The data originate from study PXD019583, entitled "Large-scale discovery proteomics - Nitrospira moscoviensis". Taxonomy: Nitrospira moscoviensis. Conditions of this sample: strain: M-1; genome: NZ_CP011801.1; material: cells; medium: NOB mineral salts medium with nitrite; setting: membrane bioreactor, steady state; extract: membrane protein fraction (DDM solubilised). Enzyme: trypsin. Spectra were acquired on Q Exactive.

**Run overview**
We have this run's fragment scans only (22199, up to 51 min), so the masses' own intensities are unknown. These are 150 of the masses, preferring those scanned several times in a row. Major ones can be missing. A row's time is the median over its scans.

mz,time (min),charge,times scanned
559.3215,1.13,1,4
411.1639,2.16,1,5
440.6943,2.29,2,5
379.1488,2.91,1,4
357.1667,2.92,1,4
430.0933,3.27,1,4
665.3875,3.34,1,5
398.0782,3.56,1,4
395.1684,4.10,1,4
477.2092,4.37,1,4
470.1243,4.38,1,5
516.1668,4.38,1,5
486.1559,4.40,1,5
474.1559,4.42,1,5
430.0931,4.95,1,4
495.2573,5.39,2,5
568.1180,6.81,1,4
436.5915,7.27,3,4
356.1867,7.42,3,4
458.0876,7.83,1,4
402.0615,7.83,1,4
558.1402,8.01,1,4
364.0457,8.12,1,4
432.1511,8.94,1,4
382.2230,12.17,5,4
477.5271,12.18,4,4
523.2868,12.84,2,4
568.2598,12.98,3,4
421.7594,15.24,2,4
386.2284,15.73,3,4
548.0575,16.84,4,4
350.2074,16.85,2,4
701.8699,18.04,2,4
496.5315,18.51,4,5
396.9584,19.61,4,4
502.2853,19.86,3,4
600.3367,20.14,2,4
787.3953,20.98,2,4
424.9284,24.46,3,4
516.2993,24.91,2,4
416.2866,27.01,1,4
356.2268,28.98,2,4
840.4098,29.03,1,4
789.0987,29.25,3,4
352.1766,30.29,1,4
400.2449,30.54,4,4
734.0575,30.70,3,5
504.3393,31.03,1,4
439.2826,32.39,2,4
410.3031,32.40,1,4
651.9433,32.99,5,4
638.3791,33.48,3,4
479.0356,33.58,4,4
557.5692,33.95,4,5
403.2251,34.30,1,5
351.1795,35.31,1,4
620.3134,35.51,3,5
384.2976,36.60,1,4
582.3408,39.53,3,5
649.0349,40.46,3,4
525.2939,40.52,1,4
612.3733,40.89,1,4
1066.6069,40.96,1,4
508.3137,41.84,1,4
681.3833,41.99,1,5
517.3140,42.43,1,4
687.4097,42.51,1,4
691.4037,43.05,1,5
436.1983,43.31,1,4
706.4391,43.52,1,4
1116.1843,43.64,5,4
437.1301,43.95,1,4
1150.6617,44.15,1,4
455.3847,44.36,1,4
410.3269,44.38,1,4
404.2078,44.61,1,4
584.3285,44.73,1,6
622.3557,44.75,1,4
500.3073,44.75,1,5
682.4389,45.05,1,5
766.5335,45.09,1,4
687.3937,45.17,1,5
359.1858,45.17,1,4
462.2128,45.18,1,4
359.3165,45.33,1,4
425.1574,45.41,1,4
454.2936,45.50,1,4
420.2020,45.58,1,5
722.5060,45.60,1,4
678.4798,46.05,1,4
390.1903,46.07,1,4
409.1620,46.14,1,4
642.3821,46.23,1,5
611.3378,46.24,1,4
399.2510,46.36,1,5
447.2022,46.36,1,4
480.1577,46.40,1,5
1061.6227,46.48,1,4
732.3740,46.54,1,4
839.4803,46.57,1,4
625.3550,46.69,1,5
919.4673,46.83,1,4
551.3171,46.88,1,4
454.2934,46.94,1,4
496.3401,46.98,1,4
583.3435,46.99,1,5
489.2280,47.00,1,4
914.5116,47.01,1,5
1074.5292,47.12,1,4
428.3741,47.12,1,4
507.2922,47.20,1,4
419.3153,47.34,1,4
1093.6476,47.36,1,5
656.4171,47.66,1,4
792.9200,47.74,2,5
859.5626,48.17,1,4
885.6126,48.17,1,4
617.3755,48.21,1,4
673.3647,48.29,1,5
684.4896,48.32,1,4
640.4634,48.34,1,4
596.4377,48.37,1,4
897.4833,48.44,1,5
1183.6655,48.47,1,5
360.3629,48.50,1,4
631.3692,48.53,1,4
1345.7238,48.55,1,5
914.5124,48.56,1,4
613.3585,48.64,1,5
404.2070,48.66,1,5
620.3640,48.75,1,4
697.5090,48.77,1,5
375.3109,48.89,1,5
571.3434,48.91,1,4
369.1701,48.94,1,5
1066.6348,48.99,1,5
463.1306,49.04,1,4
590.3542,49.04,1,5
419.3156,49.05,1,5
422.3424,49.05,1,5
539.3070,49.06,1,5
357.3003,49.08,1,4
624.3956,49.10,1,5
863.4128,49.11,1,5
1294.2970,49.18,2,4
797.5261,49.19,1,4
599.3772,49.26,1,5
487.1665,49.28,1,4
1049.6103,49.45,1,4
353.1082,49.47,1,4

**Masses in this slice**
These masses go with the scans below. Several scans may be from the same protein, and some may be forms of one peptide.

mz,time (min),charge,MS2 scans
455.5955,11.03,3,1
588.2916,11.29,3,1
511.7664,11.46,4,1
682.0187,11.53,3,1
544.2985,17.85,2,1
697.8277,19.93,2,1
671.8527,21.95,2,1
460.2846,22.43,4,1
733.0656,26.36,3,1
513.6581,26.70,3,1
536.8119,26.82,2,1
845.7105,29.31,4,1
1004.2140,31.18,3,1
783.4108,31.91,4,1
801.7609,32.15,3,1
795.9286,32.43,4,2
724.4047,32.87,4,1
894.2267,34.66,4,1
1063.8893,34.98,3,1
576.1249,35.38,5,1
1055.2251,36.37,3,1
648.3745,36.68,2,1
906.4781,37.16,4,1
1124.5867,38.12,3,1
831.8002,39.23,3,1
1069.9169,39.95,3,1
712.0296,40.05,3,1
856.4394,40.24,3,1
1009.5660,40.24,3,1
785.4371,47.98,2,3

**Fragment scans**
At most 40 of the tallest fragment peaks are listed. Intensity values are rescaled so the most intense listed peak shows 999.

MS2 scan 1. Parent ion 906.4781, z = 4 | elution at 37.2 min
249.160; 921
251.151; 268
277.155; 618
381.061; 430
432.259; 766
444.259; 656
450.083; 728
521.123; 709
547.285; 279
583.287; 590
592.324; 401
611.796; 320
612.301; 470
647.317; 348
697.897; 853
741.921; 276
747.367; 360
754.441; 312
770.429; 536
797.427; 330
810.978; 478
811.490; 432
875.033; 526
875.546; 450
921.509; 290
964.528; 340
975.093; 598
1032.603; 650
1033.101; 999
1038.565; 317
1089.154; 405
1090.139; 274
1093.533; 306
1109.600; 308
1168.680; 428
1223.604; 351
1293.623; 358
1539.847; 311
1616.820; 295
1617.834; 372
Explained peaks: 583.287 b12(2+) | 592.324 b6 | 611.796 b13(2+) | 612.301 b13(2+) isotope | 647.317 b14(2+) | 741.921 y15(2+) | 770.429 y16(2+) | 964.528 y20(2+) | 1293.623 b14 | 1539.847 y16
Proposed sequence: HAAQLASVDSNAGALAAFSTSIGPAIDLRDAAGTLAAK
Certainty: 0.60
Source protein: Uncharacterized protein (NITMOv2_2242, A0A0K2GCI4), if the peptide is right

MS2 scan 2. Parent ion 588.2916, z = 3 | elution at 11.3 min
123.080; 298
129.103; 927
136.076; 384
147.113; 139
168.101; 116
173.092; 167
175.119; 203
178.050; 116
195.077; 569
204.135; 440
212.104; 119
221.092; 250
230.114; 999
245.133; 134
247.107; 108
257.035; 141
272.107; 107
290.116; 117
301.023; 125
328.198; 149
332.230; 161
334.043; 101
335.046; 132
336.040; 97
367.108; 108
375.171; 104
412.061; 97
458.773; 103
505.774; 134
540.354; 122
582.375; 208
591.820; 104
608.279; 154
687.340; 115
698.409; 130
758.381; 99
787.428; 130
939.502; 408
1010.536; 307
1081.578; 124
Explained peaks: 129.103 y1-H2O | 136.076 immonium Y | 147.113 y1 | 173.092 TA internal | 204.135 y2 | 212.104 b2-H2O | 221.092 YG internal | 230.114 b2 | 272.107 GMT-H2O internal | 290.116 GMT internal | 332.230 y3 | 375.171 b3-H2O | 505.774 y10(2+) | 582.375 y5 | 591.820 y12(2+) | 758.381 y15-H2O(2+) | 939.502 y9 | 1010.536 y10 | 1081.578 y11
Proposed sequence: TQYGMTAAGGQDHLKGK
Certainty: 0.99
Source protein: Serine-glyoxylate transaminase (sgaA, A0A0K2GGS4)

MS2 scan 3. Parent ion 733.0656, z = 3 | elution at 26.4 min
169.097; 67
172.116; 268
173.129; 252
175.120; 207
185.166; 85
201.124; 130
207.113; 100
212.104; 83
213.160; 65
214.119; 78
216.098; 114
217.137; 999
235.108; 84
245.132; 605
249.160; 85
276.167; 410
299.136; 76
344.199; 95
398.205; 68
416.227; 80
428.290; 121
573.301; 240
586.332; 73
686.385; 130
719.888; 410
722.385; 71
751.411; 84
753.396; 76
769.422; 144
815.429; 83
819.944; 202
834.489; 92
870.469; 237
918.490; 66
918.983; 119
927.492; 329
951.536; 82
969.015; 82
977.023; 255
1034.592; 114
Explained peaks: 169.097 PA internal | 173.129 TV-CO internal | 175.120 y1 | 185.166 LV-CO internal | 201.124 TV internal | 213.160 LV internal | 214.119 VN internal | 216.098 NT internal | 217.137 a2 | 245.132 b2 | 276.167 y2 | 344.199 b3 | 573.301 y5 | 686.385 y6 | 719.888 y13(2+) | 769.422 y14(2+) | 815.429 y7 | 819.944 y15(2+) | 870.469 y16(2+) | 918.490 y17-H2O(2+) | 918.983 y17-NH3(2+) | 927.492 y17(2+) | 977.023 y18(2+)
Proposed sequence: MLVNTTVPGRAEIEIPAETR
Certainty: 0.90
Source protein: Nitrate ABC transporter, integral membrane subunit (Modular protein) (nrtB, A0A0K2G9T2)

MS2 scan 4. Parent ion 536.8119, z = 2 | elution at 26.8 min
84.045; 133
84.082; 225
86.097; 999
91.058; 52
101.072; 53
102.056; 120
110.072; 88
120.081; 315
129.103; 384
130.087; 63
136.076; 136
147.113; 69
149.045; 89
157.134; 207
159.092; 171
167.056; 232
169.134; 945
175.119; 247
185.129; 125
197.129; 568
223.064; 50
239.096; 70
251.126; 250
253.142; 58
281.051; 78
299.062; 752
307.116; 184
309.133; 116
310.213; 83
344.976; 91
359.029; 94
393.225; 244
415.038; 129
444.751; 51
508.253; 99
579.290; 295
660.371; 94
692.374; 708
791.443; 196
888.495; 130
Explained peaks: 86.097 immonium L/I | 120.081 immonium F | 157.134 a2 | 169.134 PV-CO internal | 175.119 y1 | 185.129 b2 | 197.129 PV internal | 310.213 PVL internal | 393.225 y3 | 444.751 y8(2+) | 508.253 y4 | 579.290 y5 | 692.374 y6 | 791.443 y7 | 888.495 y8
Proposed sequence: LAPVLADAFR
Certainty: 0.99
Source protein: Lipoprotein (NITMOv2_1527, A0A0K2GBJ4)

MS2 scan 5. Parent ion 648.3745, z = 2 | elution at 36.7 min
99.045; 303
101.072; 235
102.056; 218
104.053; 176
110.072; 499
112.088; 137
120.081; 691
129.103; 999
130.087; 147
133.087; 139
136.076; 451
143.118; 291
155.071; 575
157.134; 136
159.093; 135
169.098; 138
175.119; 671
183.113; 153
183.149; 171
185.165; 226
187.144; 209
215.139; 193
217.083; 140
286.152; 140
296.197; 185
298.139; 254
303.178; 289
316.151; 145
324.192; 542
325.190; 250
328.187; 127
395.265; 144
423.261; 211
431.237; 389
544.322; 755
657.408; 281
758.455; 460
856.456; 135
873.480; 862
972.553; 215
Explained peaks: 101.072 immonium Q | 112.088 immonium R-NH3 | 175.119 y1 | 183.113 a2 | 187.144 TI-CO internal | 215.139 TI internal | 217.083 DT internal | 286.152 y2-NH3 | 296.197 a3 | 298.139 VDT-H2O internal | 303.178 y2 | 316.151 VDT internal | 324.192 b3 | 328.187 IVD internal | 395.265 a4 | 423.261 b4 | 431.237 y3 | 544.322 y4 | 657.408 y5 | 758.455 y6 | 856.456 y7-NH3 | 873.480 y7 | 972.553 y8
Proposed sequence: (pyro)-QVIVDTILQQR
Certainty: 0.99
Source protein: Phosphodiesterase/alkaline phosphatase D (NITMOv2_0926, A0A0K2G8U6)

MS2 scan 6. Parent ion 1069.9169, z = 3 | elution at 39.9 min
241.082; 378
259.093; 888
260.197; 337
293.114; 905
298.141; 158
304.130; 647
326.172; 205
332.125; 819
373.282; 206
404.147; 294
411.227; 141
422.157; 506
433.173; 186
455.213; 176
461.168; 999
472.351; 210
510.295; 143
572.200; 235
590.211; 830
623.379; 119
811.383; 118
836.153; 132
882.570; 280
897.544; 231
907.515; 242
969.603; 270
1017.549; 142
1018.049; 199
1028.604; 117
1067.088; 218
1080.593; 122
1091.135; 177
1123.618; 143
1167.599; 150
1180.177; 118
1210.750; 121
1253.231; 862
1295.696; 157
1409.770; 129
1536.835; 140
Explained peaks: 241.082 EE-H2O internal | 259.093 EE internal | 260.197 y2 | 293.114 YE internal | 304.130 a3 | 326.172 PLD internal | 332.125 b3 | 373.282 y3 | 404.147 YEE-H2O internal | 411.227 PLAE internal | 422.157 YEE internal | 433.173 a4 | 455.213 PLDE internal | 461.168 b4 | 472.351 y4 | 510.295 PLAEV internal | 572.200 b5-H2O | 590.211 b5 | 623.379 PLAEVI internal | 882.570 y8 | 969.603 y9 | 1210.750 y11 | 1253.231 y22(2+)
Proposed sequence: (pyro)-QGYEELPLDELQDRLSKLQSPLAEVILK
Certainty: 0.90
Source protein: Uncharacterized protein (NITMOv2_3174, A0A0K2GF39)

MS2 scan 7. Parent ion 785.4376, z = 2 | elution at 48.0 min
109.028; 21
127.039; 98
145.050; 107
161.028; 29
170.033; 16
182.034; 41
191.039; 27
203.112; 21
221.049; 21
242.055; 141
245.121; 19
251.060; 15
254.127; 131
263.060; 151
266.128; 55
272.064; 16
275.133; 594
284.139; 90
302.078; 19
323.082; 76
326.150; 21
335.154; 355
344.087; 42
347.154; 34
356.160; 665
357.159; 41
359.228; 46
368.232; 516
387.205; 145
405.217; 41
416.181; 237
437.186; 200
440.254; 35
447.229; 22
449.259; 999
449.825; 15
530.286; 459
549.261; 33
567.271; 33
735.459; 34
Explained peaks: none made
Proposed sequence: none found

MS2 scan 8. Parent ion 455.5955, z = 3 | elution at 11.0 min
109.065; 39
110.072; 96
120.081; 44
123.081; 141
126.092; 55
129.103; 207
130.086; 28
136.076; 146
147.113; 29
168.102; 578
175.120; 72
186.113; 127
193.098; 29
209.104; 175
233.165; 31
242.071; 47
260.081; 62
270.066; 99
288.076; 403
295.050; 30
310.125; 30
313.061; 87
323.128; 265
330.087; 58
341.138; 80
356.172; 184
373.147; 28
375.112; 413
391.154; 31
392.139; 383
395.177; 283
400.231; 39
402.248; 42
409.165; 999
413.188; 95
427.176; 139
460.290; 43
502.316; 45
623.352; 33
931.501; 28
Explained peaks: 136.076 immonium Y | 175.120 y1 | 460.290 y4 | 623.352 y5 | 931.501 y8-CH4SO
Proposed sequence: KLKPQM(ox)YATIR
Certainty: 0.90
Source protein: Putative Heavy metal efflux system, membrane fusion protein (NITMOv2_2615, A0A0K2GDK0)

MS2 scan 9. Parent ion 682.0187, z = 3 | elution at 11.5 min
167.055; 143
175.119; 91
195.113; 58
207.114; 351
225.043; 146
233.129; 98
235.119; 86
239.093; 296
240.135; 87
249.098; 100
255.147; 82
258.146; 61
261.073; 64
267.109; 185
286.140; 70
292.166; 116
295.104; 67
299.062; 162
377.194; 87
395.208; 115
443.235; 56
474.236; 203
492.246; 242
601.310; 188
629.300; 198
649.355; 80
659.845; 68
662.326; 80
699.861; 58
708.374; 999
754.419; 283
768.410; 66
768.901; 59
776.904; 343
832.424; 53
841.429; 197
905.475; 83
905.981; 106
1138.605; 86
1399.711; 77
Explained peaks: 175.119 y1 | 207.114 a2 | 235.119 HP internal | 240.135 KE-H2O internal | 249.098 EH-H2O internal | 255.147 y2-NH3 | 258.146 KE internal | 267.109 EH internal | 292.166 YK internal | 443.235 y5 | 474.236 b4-H2O | 492.246 b4 | 601.310 a5 | 629.300 b5 | 659.845 y13(2+) | 662.326 PYGTSR internal | 699.861 y14-NH3(2+) | 708.374 y14(2+) | 754.419 y8 | 776.904 y15(2+) | 832.424 y16-H2O(2+) | 841.429 y16(2+) | 905.475 y17(2+) | 905.981 y17(2+) isotope | 1138.605 y12-NH3
Proposed sequence: AYKEHPYGTSRPTIGGGPR
Certainty: 0.90
Source protein: Uncharacterized protein (NITMOv2_1456, A0A0K2GAA6)

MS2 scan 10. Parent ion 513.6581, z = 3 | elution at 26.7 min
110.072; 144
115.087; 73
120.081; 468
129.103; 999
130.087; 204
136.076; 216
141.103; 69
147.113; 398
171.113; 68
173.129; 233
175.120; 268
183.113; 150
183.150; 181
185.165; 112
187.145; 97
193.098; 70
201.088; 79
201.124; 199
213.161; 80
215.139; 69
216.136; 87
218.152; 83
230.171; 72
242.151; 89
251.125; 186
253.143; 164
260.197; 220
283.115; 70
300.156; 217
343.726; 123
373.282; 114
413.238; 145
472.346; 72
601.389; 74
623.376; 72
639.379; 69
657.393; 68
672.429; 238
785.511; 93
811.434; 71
Relative to scan 6, the neutral mass is about 1668.78 Da lighter. The peaks in common include scan 6's y2, y3 and y4.
Explained peaks: 129.103 y1-H2O | 130.087 y1-NH3 | 147.113 y1 | 173.129 a2 | 183.113 b2-H2O | 187.145 y3(2+) | 201.124 b2 | 260.197 y2 | 300.156 AEV internal | 373.282 y3 | 413.238 LAEV internal | 472.346 y4 | 601.389 y5 | 623.376 PLAEVI internal | 639.379 b6-H2O | 657.393 b6 | 672.429 y6 | 785.511 y7
Proposed sequence: LSKLQSPLAEVILK
Certainty: 0.99
Source protein: Uncharacterized protein (NITMOv2_3174, A0A0K2GF39)

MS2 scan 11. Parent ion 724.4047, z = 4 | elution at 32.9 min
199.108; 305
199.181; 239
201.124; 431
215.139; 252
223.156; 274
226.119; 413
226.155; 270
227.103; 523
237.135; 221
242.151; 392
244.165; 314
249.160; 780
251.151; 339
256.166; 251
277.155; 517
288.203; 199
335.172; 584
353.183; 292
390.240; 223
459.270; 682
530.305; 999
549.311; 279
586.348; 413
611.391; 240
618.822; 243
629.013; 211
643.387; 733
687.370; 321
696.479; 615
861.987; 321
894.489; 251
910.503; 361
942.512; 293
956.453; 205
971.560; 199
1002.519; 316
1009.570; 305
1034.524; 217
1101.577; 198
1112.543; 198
Explained peaks: 249.160 a2 | 277.155 b2 | 390.240 b3 | 910.503 b9 | 942.512 y16(2+) | 1009.570 b10
Proposed sequence: YLLAPGPTPVPPEVLLAM(ox)ARPMIHHR via the M+2 peak
Certainty: 0.30
Lower-ranked matches: YLLAPGPTPVPPEVLLAMARPM(ox)IHHR via the M+2 peak [0.30]
The doubt is over which residue is modified.
Source protein: Serine-glyoxylate transaminase (sgaA, A0A0K2GGS4), if the peptide is right

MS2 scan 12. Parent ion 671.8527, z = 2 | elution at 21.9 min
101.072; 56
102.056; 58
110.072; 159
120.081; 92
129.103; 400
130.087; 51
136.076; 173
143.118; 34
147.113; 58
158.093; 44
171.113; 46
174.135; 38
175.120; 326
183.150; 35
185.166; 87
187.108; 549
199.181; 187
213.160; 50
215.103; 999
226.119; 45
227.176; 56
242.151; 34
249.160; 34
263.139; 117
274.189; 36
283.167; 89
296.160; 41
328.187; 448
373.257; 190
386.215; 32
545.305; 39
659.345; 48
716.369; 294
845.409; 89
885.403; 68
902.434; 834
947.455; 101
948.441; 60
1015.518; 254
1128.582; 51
Explained peaks: 102.056 immonium E | 143.118 IG-CO internal | 158.093 y1-NH3 | 171.113 IG internal | 175.120 y1 | 185.166 VL-CO internal | 187.108 a2 | 199.181 LI-CO internal | 213.160 VL internal | 215.103 b2 | 227.176 LI internal | 274.189 y2 | 328.187 b3 | 373.257 y3 | 545.305 y5 | 659.345 y6 | 716.369 y7 | 845.409 y8 | 885.403 y9-NH3 | 902.434 y9 | 1015.518 y10
Proposed sequence: DVLIGEGNGDVVR
Certainty: 0.99
Source protein: Putative Heavy metal efflux system, membrane fusion protein (NITMOv2_2615, A0A0K2GDK0)

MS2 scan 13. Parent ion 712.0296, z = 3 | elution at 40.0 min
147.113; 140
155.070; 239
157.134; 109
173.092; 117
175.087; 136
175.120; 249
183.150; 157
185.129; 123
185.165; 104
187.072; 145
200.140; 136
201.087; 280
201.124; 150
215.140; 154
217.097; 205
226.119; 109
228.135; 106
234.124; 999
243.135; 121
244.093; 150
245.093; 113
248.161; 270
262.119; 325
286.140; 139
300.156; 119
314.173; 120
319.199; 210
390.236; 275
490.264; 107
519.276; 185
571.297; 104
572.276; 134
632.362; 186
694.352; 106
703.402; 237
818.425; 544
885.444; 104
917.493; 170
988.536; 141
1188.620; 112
Explained peaks: 147.113 y1 | 157.134 LA-CO internal | 173.092 AT internal | 185.129 LA internal | 187.072 DA internal | 200.140 AK internal | 201.087 AE internal | 215.140 EL-CO internal | 234.124 a2 | 243.135 EL internal | 244.093 GDA internal | 245.093 b2-NH3 | 248.161 y2 | 262.119 b2 | 286.140 AVD internal | 300.156 EAV internal | 314.173 ELA internal | 319.199 y3 | 390.236 y4 | 519.276 y5 | 632.362 y6 | 703.402 y7 | 818.425 y8 | 917.493 y9 | 988.536 y10 | 1188.620 y12
Proposed sequence: NFGDAAKELAEAVDALEAATK
Certainty: 0.99
Source protein: Uncharacterized protein (NITMOv2_1180, A0A0K2G9G2)

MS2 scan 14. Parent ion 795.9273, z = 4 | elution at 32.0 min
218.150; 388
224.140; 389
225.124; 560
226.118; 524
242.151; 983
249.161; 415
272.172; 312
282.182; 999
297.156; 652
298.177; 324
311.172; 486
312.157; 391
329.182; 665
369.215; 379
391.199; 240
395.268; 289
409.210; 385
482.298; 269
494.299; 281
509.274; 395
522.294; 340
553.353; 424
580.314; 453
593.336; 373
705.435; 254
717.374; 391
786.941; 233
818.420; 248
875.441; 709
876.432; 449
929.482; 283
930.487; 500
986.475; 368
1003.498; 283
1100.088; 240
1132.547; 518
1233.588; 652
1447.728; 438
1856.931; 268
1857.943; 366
Explained peaks: 218.150 y2 | 224.140 b2-H2O | 225.124 b2-NH3 | 226.118 PQ internal | 242.151 b2 | 282.182 PLA internal | 297.156 PQA internal | 298.177 LSP internal | 311.172 b3-H2O | 312.157 b3-NH3 | 329.182 b3 | 369.215 SPLA internal | 395.268 PLAL internal | 409.210 b4-NH3 | 509.274 y4 | 522.294 b5-NH3 | 580.314 y5 | 593.336 b6-NH3 | 705.435 b7-H2O | 717.374 y6 | 818.420 y7 | 875.441 y8 | 986.475 y9-NH3 | 1003.498 y9 | 1132.547 y10 | 1233.588 y11 | 1447.728 y13 | 1856.931 y17 | 1857.943 y17 isotope
Proposed sequence: QLSPLALMEGGVKPQAITLTEQGTHAYQAK
Certainty: 0.90
Source protein: Uncharacterized protein (NITMOv2_1456, A0A0K2GAA6)

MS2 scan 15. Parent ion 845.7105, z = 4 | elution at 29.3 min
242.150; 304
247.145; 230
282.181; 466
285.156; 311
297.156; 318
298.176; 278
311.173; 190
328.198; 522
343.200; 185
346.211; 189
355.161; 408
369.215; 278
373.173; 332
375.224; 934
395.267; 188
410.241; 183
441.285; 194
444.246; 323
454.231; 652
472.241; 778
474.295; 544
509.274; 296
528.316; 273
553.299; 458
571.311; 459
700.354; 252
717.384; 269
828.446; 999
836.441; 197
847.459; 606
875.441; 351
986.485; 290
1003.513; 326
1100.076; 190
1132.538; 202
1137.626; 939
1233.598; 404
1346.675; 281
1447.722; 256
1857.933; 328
Against scan 14, this peptide measures about 199.13 Da heavier. Recurring here: that scan's y4, y8, y9, y10, y11 and y13. Moved by the same mass: that scan's b2 to 441.285 (b4 here), b3 to 528.316 (b5 here).
Explained peaks: 282.181 PLA internal | 297.156 PQA internal | 298.176 LSP internal | 311.173 b3-NH3 | 328.198 b3 | 346.211 y3 | 369.215 SPLA internal | 395.267 PLAL internal | 410.241 PQAI internal | 441.285 b4 | 472.241 LTEQ internal | 509.274 y4 | 528.316 b5 | 700.354 y6-NH3 | 875.441 y8 | 986.485 y9-NH3 | 1003.513 y9 | 1132.538 y10 | 1233.598 y11 | 1346.675 y12 | 1447.722 y13
Proposed sequence: AKQLSPLALMEGGVKPQAITLTEQGTHAYQAK
Certainty: 0.90
Source protein: Uncharacterized protein (NITMOv2_1456, A0A0K2GAA6)

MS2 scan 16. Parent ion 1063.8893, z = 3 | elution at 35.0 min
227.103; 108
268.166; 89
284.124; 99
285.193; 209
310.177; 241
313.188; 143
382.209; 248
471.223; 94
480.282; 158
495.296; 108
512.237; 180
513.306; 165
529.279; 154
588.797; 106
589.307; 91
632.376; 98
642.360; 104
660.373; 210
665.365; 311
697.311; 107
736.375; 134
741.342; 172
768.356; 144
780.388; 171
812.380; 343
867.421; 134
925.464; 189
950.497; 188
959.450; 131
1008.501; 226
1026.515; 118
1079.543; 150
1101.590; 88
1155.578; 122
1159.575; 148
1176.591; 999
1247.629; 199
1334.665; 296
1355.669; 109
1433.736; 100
Explained peaks: 227.103 PE internal | 284.124 PEG internal | 285.193 a4 | 310.177 y2 | 313.188 b4 | 382.209 b5-H2O | 480.282 y4 | 495.296 b6-H2O | 512.237 PEGID internal | 513.306 b6 | 588.797 y11(2+) | 632.376 a7 | 642.360 b7-H2O | 660.373 b7 | 665.365 y6 | 736.375 b15(2+) | 780.388 y7 | 950.497 y9 | 1079.543 y10 | 1101.590 b11 | 1159.575 y11-NH3 | 1176.591 y11 | 1247.629 y12 | 1334.665 y13 | 1355.669 b28(2+) | 1433.736 y14
Proposed sequence: AAGLSLFPKESPSDALTAVSAPEGIDGQAVYK
Certainty: 0.90
Source protein: Serine-glyoxylate transaminase (sgaA, A0A0K2GGS4)

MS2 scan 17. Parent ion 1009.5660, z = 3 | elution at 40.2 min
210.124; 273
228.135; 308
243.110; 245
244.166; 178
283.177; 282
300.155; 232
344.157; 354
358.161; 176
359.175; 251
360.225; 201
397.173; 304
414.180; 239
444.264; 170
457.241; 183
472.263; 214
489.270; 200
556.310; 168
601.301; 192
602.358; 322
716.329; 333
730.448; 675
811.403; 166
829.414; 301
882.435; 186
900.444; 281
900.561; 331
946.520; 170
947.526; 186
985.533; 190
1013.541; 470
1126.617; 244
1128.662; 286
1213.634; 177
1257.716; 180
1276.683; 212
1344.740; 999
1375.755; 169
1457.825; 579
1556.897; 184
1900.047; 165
Explained peaks: none made
Proposed sequence: not identified

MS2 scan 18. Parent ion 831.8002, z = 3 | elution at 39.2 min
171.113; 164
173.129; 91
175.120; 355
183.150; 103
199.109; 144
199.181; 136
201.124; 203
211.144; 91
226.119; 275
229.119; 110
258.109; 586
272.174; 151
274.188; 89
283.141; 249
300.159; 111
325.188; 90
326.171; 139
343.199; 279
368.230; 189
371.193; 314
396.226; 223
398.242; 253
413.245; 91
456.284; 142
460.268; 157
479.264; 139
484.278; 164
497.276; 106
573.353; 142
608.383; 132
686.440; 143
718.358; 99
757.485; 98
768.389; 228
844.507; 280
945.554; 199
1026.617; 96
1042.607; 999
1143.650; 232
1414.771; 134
Explained peaks: 171.113 GI internal | 173.129 TV-CO internal | 175.120 y1 | 183.150 LP-CO internal | 199.109 TP internal | 201.124 TV internal | 211.144 LP internal | 226.119 PQ internal | 229.119 DL internal | 258.109 b3 | 274.188 y2 | 283.141 PQG internal | 300.159 ADL internal | 343.199 a4 | 371.193 b4 | 396.226 LPQG internal | 456.284 a5 | 460.268 y3 | 484.278 b5 | 497.276 PQGIT internal | 573.353 y4 | 686.440 y5 | 844.507 y7 | 945.554 y8 | 1042.607 y9 | 1143.650 y10 | 1414.771 y13
Proposed sequence: AADLLPQGITVGDVTPTSALLWVR
Certainty: 0.99
Source protein: Phosphodiesterase/alkaline phosphatase D (NITMOv2_0926, A0A0K2G8U6)

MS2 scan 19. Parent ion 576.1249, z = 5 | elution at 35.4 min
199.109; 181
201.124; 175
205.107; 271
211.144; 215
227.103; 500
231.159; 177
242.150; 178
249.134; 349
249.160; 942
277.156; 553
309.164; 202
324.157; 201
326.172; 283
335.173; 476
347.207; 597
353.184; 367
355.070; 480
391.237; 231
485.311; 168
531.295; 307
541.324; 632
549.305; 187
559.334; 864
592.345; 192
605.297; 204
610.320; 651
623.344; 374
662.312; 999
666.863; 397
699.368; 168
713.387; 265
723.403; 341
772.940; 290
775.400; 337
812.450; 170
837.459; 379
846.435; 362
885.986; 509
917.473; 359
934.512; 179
Explained peaks: 249.160 a2 | 277.156 b2 | 324.157 PPE internal | 326.172 PEV internal | 353.184 PGPT internal | 391.237 PVPP internal | 549.305 PGPTPV internal | 610.320 y10(2+) | 623.344 y16(3+) | 666.863 y11(2+) | 723.403 y12(2+) | 772.940 y13(2+) | 837.459 y14(2+) | 885.986 y15(2+) | 934.512 y16(2+)
Proposed sequence: YLLAPGPTPVPPEVLLAMARPMIHHR
Certainty: 0.90
Source protein: Serine-glyoxylate transaminase (sgaA, A0A0K2GGS4)

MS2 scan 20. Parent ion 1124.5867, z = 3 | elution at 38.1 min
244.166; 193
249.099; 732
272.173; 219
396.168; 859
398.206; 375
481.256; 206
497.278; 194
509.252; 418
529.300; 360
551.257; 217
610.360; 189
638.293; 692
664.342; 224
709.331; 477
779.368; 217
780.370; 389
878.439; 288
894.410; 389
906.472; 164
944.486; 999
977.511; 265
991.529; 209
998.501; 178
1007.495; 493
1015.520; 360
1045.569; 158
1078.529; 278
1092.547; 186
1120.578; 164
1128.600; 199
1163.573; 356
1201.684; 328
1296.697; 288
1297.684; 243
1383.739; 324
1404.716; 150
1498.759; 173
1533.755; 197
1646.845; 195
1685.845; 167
Explained peaks: 244.166 y2 | 249.099 b2 | 396.168 b3 | 398.206 PGDK internal | 481.256 a4 | 509.252 b4 | 529.300 y5 | 610.360 PGDKVI internal | 638.293 b5 | 709.331 b6 | 780.370 b7 | 894.410 b8 | 944.486 y9 | 998.501 y10-NH3 | 1007.495 b9 | 1015.520 y10 | 1078.529 b10 | 1128.600 y11 | 1296.697 y13 | 1383.739 y14 | 1498.759 y15
Proposed sequence: (pyro)-QHFLEAANLAPGDKVIWDSPALAPFGNPTSPK
Certainty: 0.90
Source protein: Uncharacterized protein (NITMOv2_1456, A0A0K2GAA6)

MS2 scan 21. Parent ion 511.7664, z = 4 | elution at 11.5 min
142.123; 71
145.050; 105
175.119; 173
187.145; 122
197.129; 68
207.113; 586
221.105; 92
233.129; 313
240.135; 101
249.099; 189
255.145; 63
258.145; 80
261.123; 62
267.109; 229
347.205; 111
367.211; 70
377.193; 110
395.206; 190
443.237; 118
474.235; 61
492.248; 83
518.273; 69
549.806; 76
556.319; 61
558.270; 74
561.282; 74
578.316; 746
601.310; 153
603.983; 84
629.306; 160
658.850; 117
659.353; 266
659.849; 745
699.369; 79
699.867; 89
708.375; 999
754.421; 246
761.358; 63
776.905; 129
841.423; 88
Same neutral mass as scan 9, in a different charge state and at about the same time. Shared peaks include scan 9's b5, y1, y5, y8, y13(2+), y14(2+), y15(2+) and y16(2+).
Explained peaks: 175.119 y1 | 207.113 a2 | 233.129 PY-CO internal | 240.135 KE-H2O internal | 249.099 EH-H2O internal | 255.145 y2-NH3 | 258.145 KE internal | 261.123 PY internal | 267.109 EH internal | 377.193 KEH-H2O internal | 395.206 KEH internal | 443.237 y5 | 474.235 b4-H2O | 492.248 b4 | 518.273 y15(3+) | 549.806 y11(2+) | 556.319 y6 | 558.270 YKEH internal | 561.282 y16(3+) | 578.316 y12(2+) | 601.310 a5 | 603.983 y17(3+) | 629.306 b5 | 659.849 y13(2+) | 699.369 y14-H2O(2+) | 699.867 y14-NH3(2+) | 708.375 y14(2+) | 754.421 y8 | 776.905 y15(2+) | 841.423 y16(2+)
Proposed sequence: AYKEHPYGTSRPTIGGGPR
Certainty: 0.99
Source protein: Uncharacterized protein (NITMOv2_1456, A0A0K2GAA6)

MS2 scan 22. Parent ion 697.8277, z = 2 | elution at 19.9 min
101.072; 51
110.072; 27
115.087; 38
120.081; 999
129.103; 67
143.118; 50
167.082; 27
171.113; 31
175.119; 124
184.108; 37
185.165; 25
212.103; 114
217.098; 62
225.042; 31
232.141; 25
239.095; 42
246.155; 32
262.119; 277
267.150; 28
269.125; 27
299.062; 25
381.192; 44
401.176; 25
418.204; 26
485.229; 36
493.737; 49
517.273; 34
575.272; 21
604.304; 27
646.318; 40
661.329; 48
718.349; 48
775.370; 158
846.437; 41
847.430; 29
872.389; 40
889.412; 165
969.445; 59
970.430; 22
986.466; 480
Explained peaks: 120.081 immonium F | 175.119 y1 | 184.108 PN-CO internal | 212.103 PN internal | 262.119 b3 | 269.125 PNG internal | 401.176 y3-NH3 | 418.204 y3 | 485.229 y10-NH3(2+) | 493.737 y10(2+) | 517.273 y4 | 604.304 y5 | 661.329 y6 | 718.349 y7 | 775.370 y8 | 872.389 y9-NH3 | 889.412 y9 | 969.445 y10-NH3 | 986.466 y10
Proposed sequence: GGFFPNGGGSVNER
Certainty: 0.99
Source protein: Uncharacterized protein (NITMOv2_1266, A0A0K2G9Z6)

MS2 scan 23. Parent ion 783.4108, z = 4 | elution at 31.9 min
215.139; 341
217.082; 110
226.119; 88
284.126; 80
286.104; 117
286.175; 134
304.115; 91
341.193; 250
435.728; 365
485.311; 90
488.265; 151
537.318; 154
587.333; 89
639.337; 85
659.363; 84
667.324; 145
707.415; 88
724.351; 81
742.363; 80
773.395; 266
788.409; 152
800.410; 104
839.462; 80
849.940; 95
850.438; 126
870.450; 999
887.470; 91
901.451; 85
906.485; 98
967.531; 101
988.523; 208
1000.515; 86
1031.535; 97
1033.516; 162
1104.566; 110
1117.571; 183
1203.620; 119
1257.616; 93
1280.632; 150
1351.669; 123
Explained peaks: 215.139 LT internal | 284.126 PGE internal | 286.175 LTA internal | 341.193 y3 | 435.728 y8(2+) | 488.265 y4 | 587.333 y5 | 667.324 PGEVFH internal | 773.395 y7 | 800.410 b16(2+) | 849.940 b17(2+) | 850.438 b17(2+) isotope | 870.450 y8 | 901.451 b10 | 906.485 b18(2+) | 1000.515 b11 | 1033.516 y9 | 1104.566 y10 | 1257.616 b13
Proposed sequence: ADIGGANKSSVEQKVDVLLTAYPGEVFHGK via the M+1 peak
Certainty: 0.90
Source protein: Putative Heavy metal efflux system, membrane fusion protein (NITMOv2_2615, A0A0K2GDK0)

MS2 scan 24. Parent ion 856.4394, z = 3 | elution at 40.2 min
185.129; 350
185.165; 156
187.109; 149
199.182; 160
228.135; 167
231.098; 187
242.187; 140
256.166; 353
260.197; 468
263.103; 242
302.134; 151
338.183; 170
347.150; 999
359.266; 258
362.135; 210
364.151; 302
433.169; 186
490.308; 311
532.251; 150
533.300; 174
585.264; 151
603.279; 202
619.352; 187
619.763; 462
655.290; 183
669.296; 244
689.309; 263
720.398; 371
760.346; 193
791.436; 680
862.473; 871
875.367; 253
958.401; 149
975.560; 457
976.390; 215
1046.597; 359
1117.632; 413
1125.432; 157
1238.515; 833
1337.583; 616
Explained peaks: 185.129 IA internal | 231.098 TE internal | 242.187 y2-H2O | 256.166 IAA internal | 260.197 y2 | 263.103 FD internal | 302.134 ATE internal | 338.183 b3 | 359.266 y3 | 364.151 DTF internal | 490.308 y4 | 619.352 y5 | 619.763 b11(2+) | 669.296 b12(2+) | 689.309 b6 | 720.398 y6 | 760.346 b7 | 791.436 y7 | 862.473 y8 | 875.367 b8 | 975.560 y9 | 1046.597 y10 | 1117.632 y11 | 1238.515 b11 | 1337.583 b12
Proposed sequence: LSHMGYADTFDVIAALAATEMVLK
Certainty: 0.99
Source protein: Serine-glyoxylate transaminase (sgaA, A0A0K2GGS4)

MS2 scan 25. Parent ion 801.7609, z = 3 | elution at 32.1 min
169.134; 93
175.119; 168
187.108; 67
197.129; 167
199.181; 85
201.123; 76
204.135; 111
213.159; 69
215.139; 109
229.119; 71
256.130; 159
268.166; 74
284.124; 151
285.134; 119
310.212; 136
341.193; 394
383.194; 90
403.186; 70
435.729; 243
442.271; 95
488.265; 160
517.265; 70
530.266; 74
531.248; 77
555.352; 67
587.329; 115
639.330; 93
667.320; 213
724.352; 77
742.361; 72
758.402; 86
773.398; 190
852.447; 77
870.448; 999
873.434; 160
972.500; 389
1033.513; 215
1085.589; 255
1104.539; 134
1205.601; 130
Explained peaks: 187.108 y2-NH3 | 197.129 LT-H2O internal | 201.123 VE-CO internal | 204.135 y2 | 213.159 VL internal | 215.139 LT internal | 229.119 VE internal | 256.130 b3-H2O | 284.124 PGE internal | 285.134 FH internal | 341.193 y3 | 383.194 PGEV internal | 403.186 b4 | 435.729 y8(2+) | 488.265 y4 | 517.265 y9(2+) | 530.266 PGEVF internal | 531.248 b5 | 587.329 y5 | 667.320 PGEVFH internal | 758.402 b7 | 773.398 y7 | 852.447 y8-H2O | 870.448 y8 | 873.434 b8 | 972.500 b9 | 1033.513 y9 | 1085.589 b10 | 1104.539 y10 | 1205.601 y11
Proposed sequence: SSVEQKVDVLLTAYPGEVFHGK
Certainty: 0.99
Source protein: Putative Heavy metal efflux system, membrane fusion protein (NITMOv2_2615, A0A0K2GDK0)

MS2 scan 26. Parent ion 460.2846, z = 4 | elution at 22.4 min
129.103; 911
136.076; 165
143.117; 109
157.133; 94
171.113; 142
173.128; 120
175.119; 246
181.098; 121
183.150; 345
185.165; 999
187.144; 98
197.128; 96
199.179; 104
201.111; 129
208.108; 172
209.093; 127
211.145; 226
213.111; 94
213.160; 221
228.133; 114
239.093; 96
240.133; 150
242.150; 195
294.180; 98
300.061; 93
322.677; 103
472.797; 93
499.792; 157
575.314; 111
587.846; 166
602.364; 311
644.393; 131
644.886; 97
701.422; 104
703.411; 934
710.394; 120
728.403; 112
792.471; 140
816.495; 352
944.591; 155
Explained peaks: none made
Proposed sequence: no reliable match

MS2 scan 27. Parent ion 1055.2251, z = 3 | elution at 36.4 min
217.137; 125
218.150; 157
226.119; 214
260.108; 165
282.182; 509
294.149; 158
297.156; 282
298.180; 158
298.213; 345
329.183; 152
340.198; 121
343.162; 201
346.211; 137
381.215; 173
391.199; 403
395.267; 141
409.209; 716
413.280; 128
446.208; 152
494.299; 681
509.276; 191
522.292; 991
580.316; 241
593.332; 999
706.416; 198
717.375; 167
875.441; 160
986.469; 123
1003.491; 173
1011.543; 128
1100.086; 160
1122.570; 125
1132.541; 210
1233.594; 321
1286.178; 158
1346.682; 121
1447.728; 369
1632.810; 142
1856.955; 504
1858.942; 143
Relative to scan 14, the neutral mass is about 17.03 Da lighter. The peaks in common include scan 14's y5, y6, y8, y9, y10, y11, y13 and y17.
Explained peaks: 218.150 y2 | 226.119 PQ internal | 282.182 PLA internal | 294.149 b3-H2O | 297.156 PQA internal | 298.180 LSP internal | 298.213 LAL internal | 329.183 y3-NH3 | 343.162 EGGV internal | 346.211 y3 | 381.215 a4 | 391.199 b4-H2O | 395.267 PLAL internal | 409.209 b4 | 494.299 a5 | 509.276 y4 | 522.292 b5 | 580.316 y5 | 593.332 b6 | 706.416 b7 | 717.375 y6 | 875.441 y8 | 986.469 y9-NH3 | 1003.491 y9 | 1132.541 y10 | 1233.594 y11 | 1286.178 y24(2+) | 1346.682 y12 | 1447.728 y13 | 1856.955 y17
Proposed sequence: (pyro)-QLSPLALMEGGVKPQAITLTEQGTHAYQAK
Certainty: 0.99
Source protein: Uncharacterized protein (NITMOv2_1456, A0A0K2GAA6)

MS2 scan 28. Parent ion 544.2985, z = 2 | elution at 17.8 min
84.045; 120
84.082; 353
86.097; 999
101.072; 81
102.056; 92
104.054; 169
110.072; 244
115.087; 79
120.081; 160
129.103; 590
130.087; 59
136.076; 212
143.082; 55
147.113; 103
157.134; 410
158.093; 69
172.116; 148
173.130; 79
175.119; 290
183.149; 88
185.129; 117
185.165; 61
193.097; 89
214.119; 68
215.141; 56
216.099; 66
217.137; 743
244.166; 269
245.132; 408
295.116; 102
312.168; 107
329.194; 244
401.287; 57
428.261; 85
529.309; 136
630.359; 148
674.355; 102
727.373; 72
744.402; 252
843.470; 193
Explained peaks: 86.097 immonium L/I | 104.054 immonium M | 158.093 y1-NH3 | 175.119 y1 | 214.119 VN internal | 216.099 NT internal | 217.137 a2 | 245.132 b2 | 312.168 y3-NH3 | 329.194 y3 | 428.261 y4 | 529.309 y5 | 630.359 y6 | 727.373 y7-NH3 | 744.402 y7 | 843.470 y8
Proposed sequence: MLVNTTVPGR
Certainty: 0.90
Source protein: Nitrate ABC transporter, integral membrane subunit (Modular protein) (nrtB, A0A0K2G9T2)

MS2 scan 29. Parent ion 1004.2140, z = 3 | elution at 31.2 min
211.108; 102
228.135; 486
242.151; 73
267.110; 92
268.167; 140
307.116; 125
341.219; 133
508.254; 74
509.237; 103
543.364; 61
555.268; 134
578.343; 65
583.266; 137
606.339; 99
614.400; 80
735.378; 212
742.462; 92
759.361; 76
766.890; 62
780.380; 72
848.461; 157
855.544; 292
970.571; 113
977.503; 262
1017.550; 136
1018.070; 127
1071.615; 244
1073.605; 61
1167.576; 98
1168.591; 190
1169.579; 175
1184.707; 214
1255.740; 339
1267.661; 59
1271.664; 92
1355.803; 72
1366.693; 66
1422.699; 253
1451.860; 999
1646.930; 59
Explained peaks: 211.108 b2-NH3 | 228.135 b2 | 242.151 QL internal | 267.110 HE internal | 268.167 PVA internal | 341.219 b3 | 508.254 LQHE internal | 509.237 HEIE internal | 543.364 y5 | 578.343 a5 | 583.266 PAGYGH internal | 606.339 b5 | 614.400 y6 | 735.378 b6 | 742.462 y7 | 780.380 b14(2+) | 848.461 b7 | 855.544 y8 | 970.571 y9 | 977.503 b8 | 1017.550 y20(2+) | 1071.615 y10 | 1184.707 y11 | 1255.740 y12 | 1271.664 y24(2+) | 1422.699 b13 | 1451.860 y14
Proposed sequence: VQLQHEIEPAGYGHPVALTDLQAAAILR
Certainty: 0.99
Source protein: Lipoprotein (NITMOv2_1527, A0A0K2GBJ4)

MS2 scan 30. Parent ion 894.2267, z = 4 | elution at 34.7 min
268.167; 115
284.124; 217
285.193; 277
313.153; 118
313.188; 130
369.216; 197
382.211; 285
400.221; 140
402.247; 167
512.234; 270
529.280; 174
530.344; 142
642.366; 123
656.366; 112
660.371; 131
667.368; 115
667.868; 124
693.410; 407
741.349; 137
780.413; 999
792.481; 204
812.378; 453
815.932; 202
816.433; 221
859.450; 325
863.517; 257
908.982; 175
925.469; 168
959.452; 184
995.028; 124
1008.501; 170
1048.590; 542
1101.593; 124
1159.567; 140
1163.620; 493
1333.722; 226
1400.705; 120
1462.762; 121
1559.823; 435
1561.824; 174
Explained peaks: 284.124 PEG internal | 285.193 a4 | 313.188 b4 | 382.211 b5-H2O | 400.221 b5 | 402.247 y3 | 512.234 PEGID internal | 530.344 y4 | 642.366 b7-H2O | 660.371 b7 | 667.368 y12(2+) | 667.868 y12(2+) isotope | 693.410 y5 | 780.413 y14(2+) | 792.481 y6 | 815.932 y15(2+) | 816.433 y15(2+) isotope | 859.450 y16(2+) | 863.517 y7 | 908.982 y17(2+) | 995.028 y19(2+) | 1048.590 y9 | 1101.593 b11 | 1163.620 y10 | 1333.722 y12 | 1400.705 b14 | 1462.762 y13 | 1559.823 y14
Proposed sequence: AAGLSLFPKESPSDALTAVSAPEGIDGQAVYKNLR via the M+1 peak
Certainty: 0.99
Source protein: Serine-glyoxylate transaminase (sgaA, A0A0K2GGS4)

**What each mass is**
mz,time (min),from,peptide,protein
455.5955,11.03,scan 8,KLKPQM(ox)YATIR,"Putative Heavy metal efflux system, membrane fusion protein (A0A0K2GDK0)"
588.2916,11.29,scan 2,TQYGMTAAGGQDHLKGK,sgaA
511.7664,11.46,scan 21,AYKEHPYGTSRPTIGGGPR,Uncharacterized protein (A0A0K2GAA6)
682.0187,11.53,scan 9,AYKEHPYGTSRPTIGGGPR,Uncharacterized protein (A0A0K2GAA6)
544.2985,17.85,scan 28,MLVNTTVPGR,nrtB
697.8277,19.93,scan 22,GGFFPNGGGSVNER,Uncharacterized protein (A0A0K2G9Z6)
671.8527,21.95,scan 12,DVLIGEGNGDVVR,"Putative Heavy metal efflux system, membrane fusion protein (A0A0K2GDK0)"
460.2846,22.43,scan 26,unassigned,-
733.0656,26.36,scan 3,MLVNTTVPGRAEIEIPAETR,nrtB
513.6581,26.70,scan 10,LSKLQSPLAEVILK,Uncharacterized protein (A0A0K2GF39)
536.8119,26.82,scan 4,LAPVLADAFR,Lipoprotein (A0A0K2GBJ4)
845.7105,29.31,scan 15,AKQLSPLALMEGGVKPQAITLTEQGTHAYQAK,Uncharacterized protein (A0A0K2GAA6)
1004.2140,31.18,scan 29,VQLQHEIEPAGYGHPVALTDLQAAAILR,Lipoprotein (A0A0K2GBJ4)
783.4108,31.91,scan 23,ADIGGANKSSVEQKVDVLLTAYPGEVFHGK via the M+1 peak,"Putative Heavy metal efflux system, membrane fusion protein (A0A0K2GDK0)"
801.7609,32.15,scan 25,SSVEQKVDVLLTAYPGEVFHGK,"Putative Heavy metal efflux system, membrane fusion protein (A0A0K2GDK0)"
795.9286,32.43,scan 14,QLSPLALMEGGVKPQAITLTEQGTHAYQAK,Uncharacterized protein (A0A0K2GAA6)
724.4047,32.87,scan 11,YLLAPGPTPVPPEVLLAM(ox)ARPMIHHR via the M+2 peak (only a guess),"sgaA, if the peptide is right"
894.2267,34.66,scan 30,AAGLSLFPKESPSDALTAVSAPEGIDGQAVYKNLR via the M+1 peak,sgaA
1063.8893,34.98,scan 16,AAGLSLFPKESPSDALTAVSAPEGIDGQAVYK,sgaA
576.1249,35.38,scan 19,YLLAPGPTPVPPEVLLAMARPMIHHR,sgaA
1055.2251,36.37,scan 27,(pyro)-QLSPLALMEGGVKPQAITLTEQGTHAYQAK,Uncharacterized protein (A0A0K2GAA6)
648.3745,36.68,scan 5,(pyro)-QVIVDTILQQR,Phosphodiesterase/alkaline phosphatase D (A0A0K2G8U6)
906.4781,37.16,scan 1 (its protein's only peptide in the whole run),HAAQLASVDSNAGALAAFSTSIGPAIDLRDAAGTLAAK (uncertain),"Uncharacterized protein (A0A0K2GCI4), if the peptide is right (rests on one peptide)"
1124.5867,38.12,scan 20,(pyro)-QHFLEAANLAPGDKVIWDSPALAPFGNPTSPK,Uncharacterized protein (A0A0K2GAA6)
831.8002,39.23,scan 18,AADLLPQGITVGDVTPTSALLWVR,Phosphodiesterase/alkaline phosphatase D (A0A0K2G8U6)
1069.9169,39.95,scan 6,(pyro)-QGYEELPLDELQDRLSKLQSPLAEVILK,Uncharacterized protein (A0A0K2GF39)
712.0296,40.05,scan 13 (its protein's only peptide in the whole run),NFGDAAKELAEAVDALEAATK,Uncharacterized protein (A0A0K2G9G2) (rests on one peptide)
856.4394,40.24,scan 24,LSHMGYADTFDVIAALAATEMVLK,sgaA
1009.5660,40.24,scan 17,unassigned,-
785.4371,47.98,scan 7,unassigned,-

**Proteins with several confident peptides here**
- Scans 2, 16, 19, 24 and 30: 5 peptides of Serine-glyoxylate transaminase (sgaA, A0A0K2GGS4). These scans cover residues 5-30, 280-331 and 335-358 of its 380 residues. Scan 11 may belong here too.
- Scans 3 and 28: 2 peptides of Nitrate ABC transporter, integral membrane subunit (Modular protein) (nrtB, A0A0K2G9T2). These scans cover residues 1-20 of its 325 residues.
- Scans 4 and 29: 2 peptides of Lipoprotein (NITMOv2_1527, A0A0K2GBJ4). These scans cover residues 46-73 and 106-115 of its 220 residues.
- Scans 5 and 18: 2 peptides of Phosphodiesterase/alkaline phosphatase D (NITMOv2_0926, A0A0K2G8U6). These scans cover residues 40-63 and 386-396 of its 491 residues.
- Scans 6 and 10: 2 peptides of Uncharacterized protein (NITMOv2_3174, A0A0K2GF39). These scans cover residues 59-86 of its 89 residues.
- Scans 8, 12, 23 and 25: 4 peptides of Putative Heavy metal efflux system, membrane fusion protein (NITMOv2_2615, A0A0K2GDK0). These scans cover residues 297-326, 353-363 and 402-414 of its 442 residues.
- Scans 9, 14, 15, 20, 21 and 27: 4 peptides of Uncharacterized protein (NITMOv2_1456, A0A0K2GAA6). These scans cover residues 25-56 and 97-147 of its 147 residues.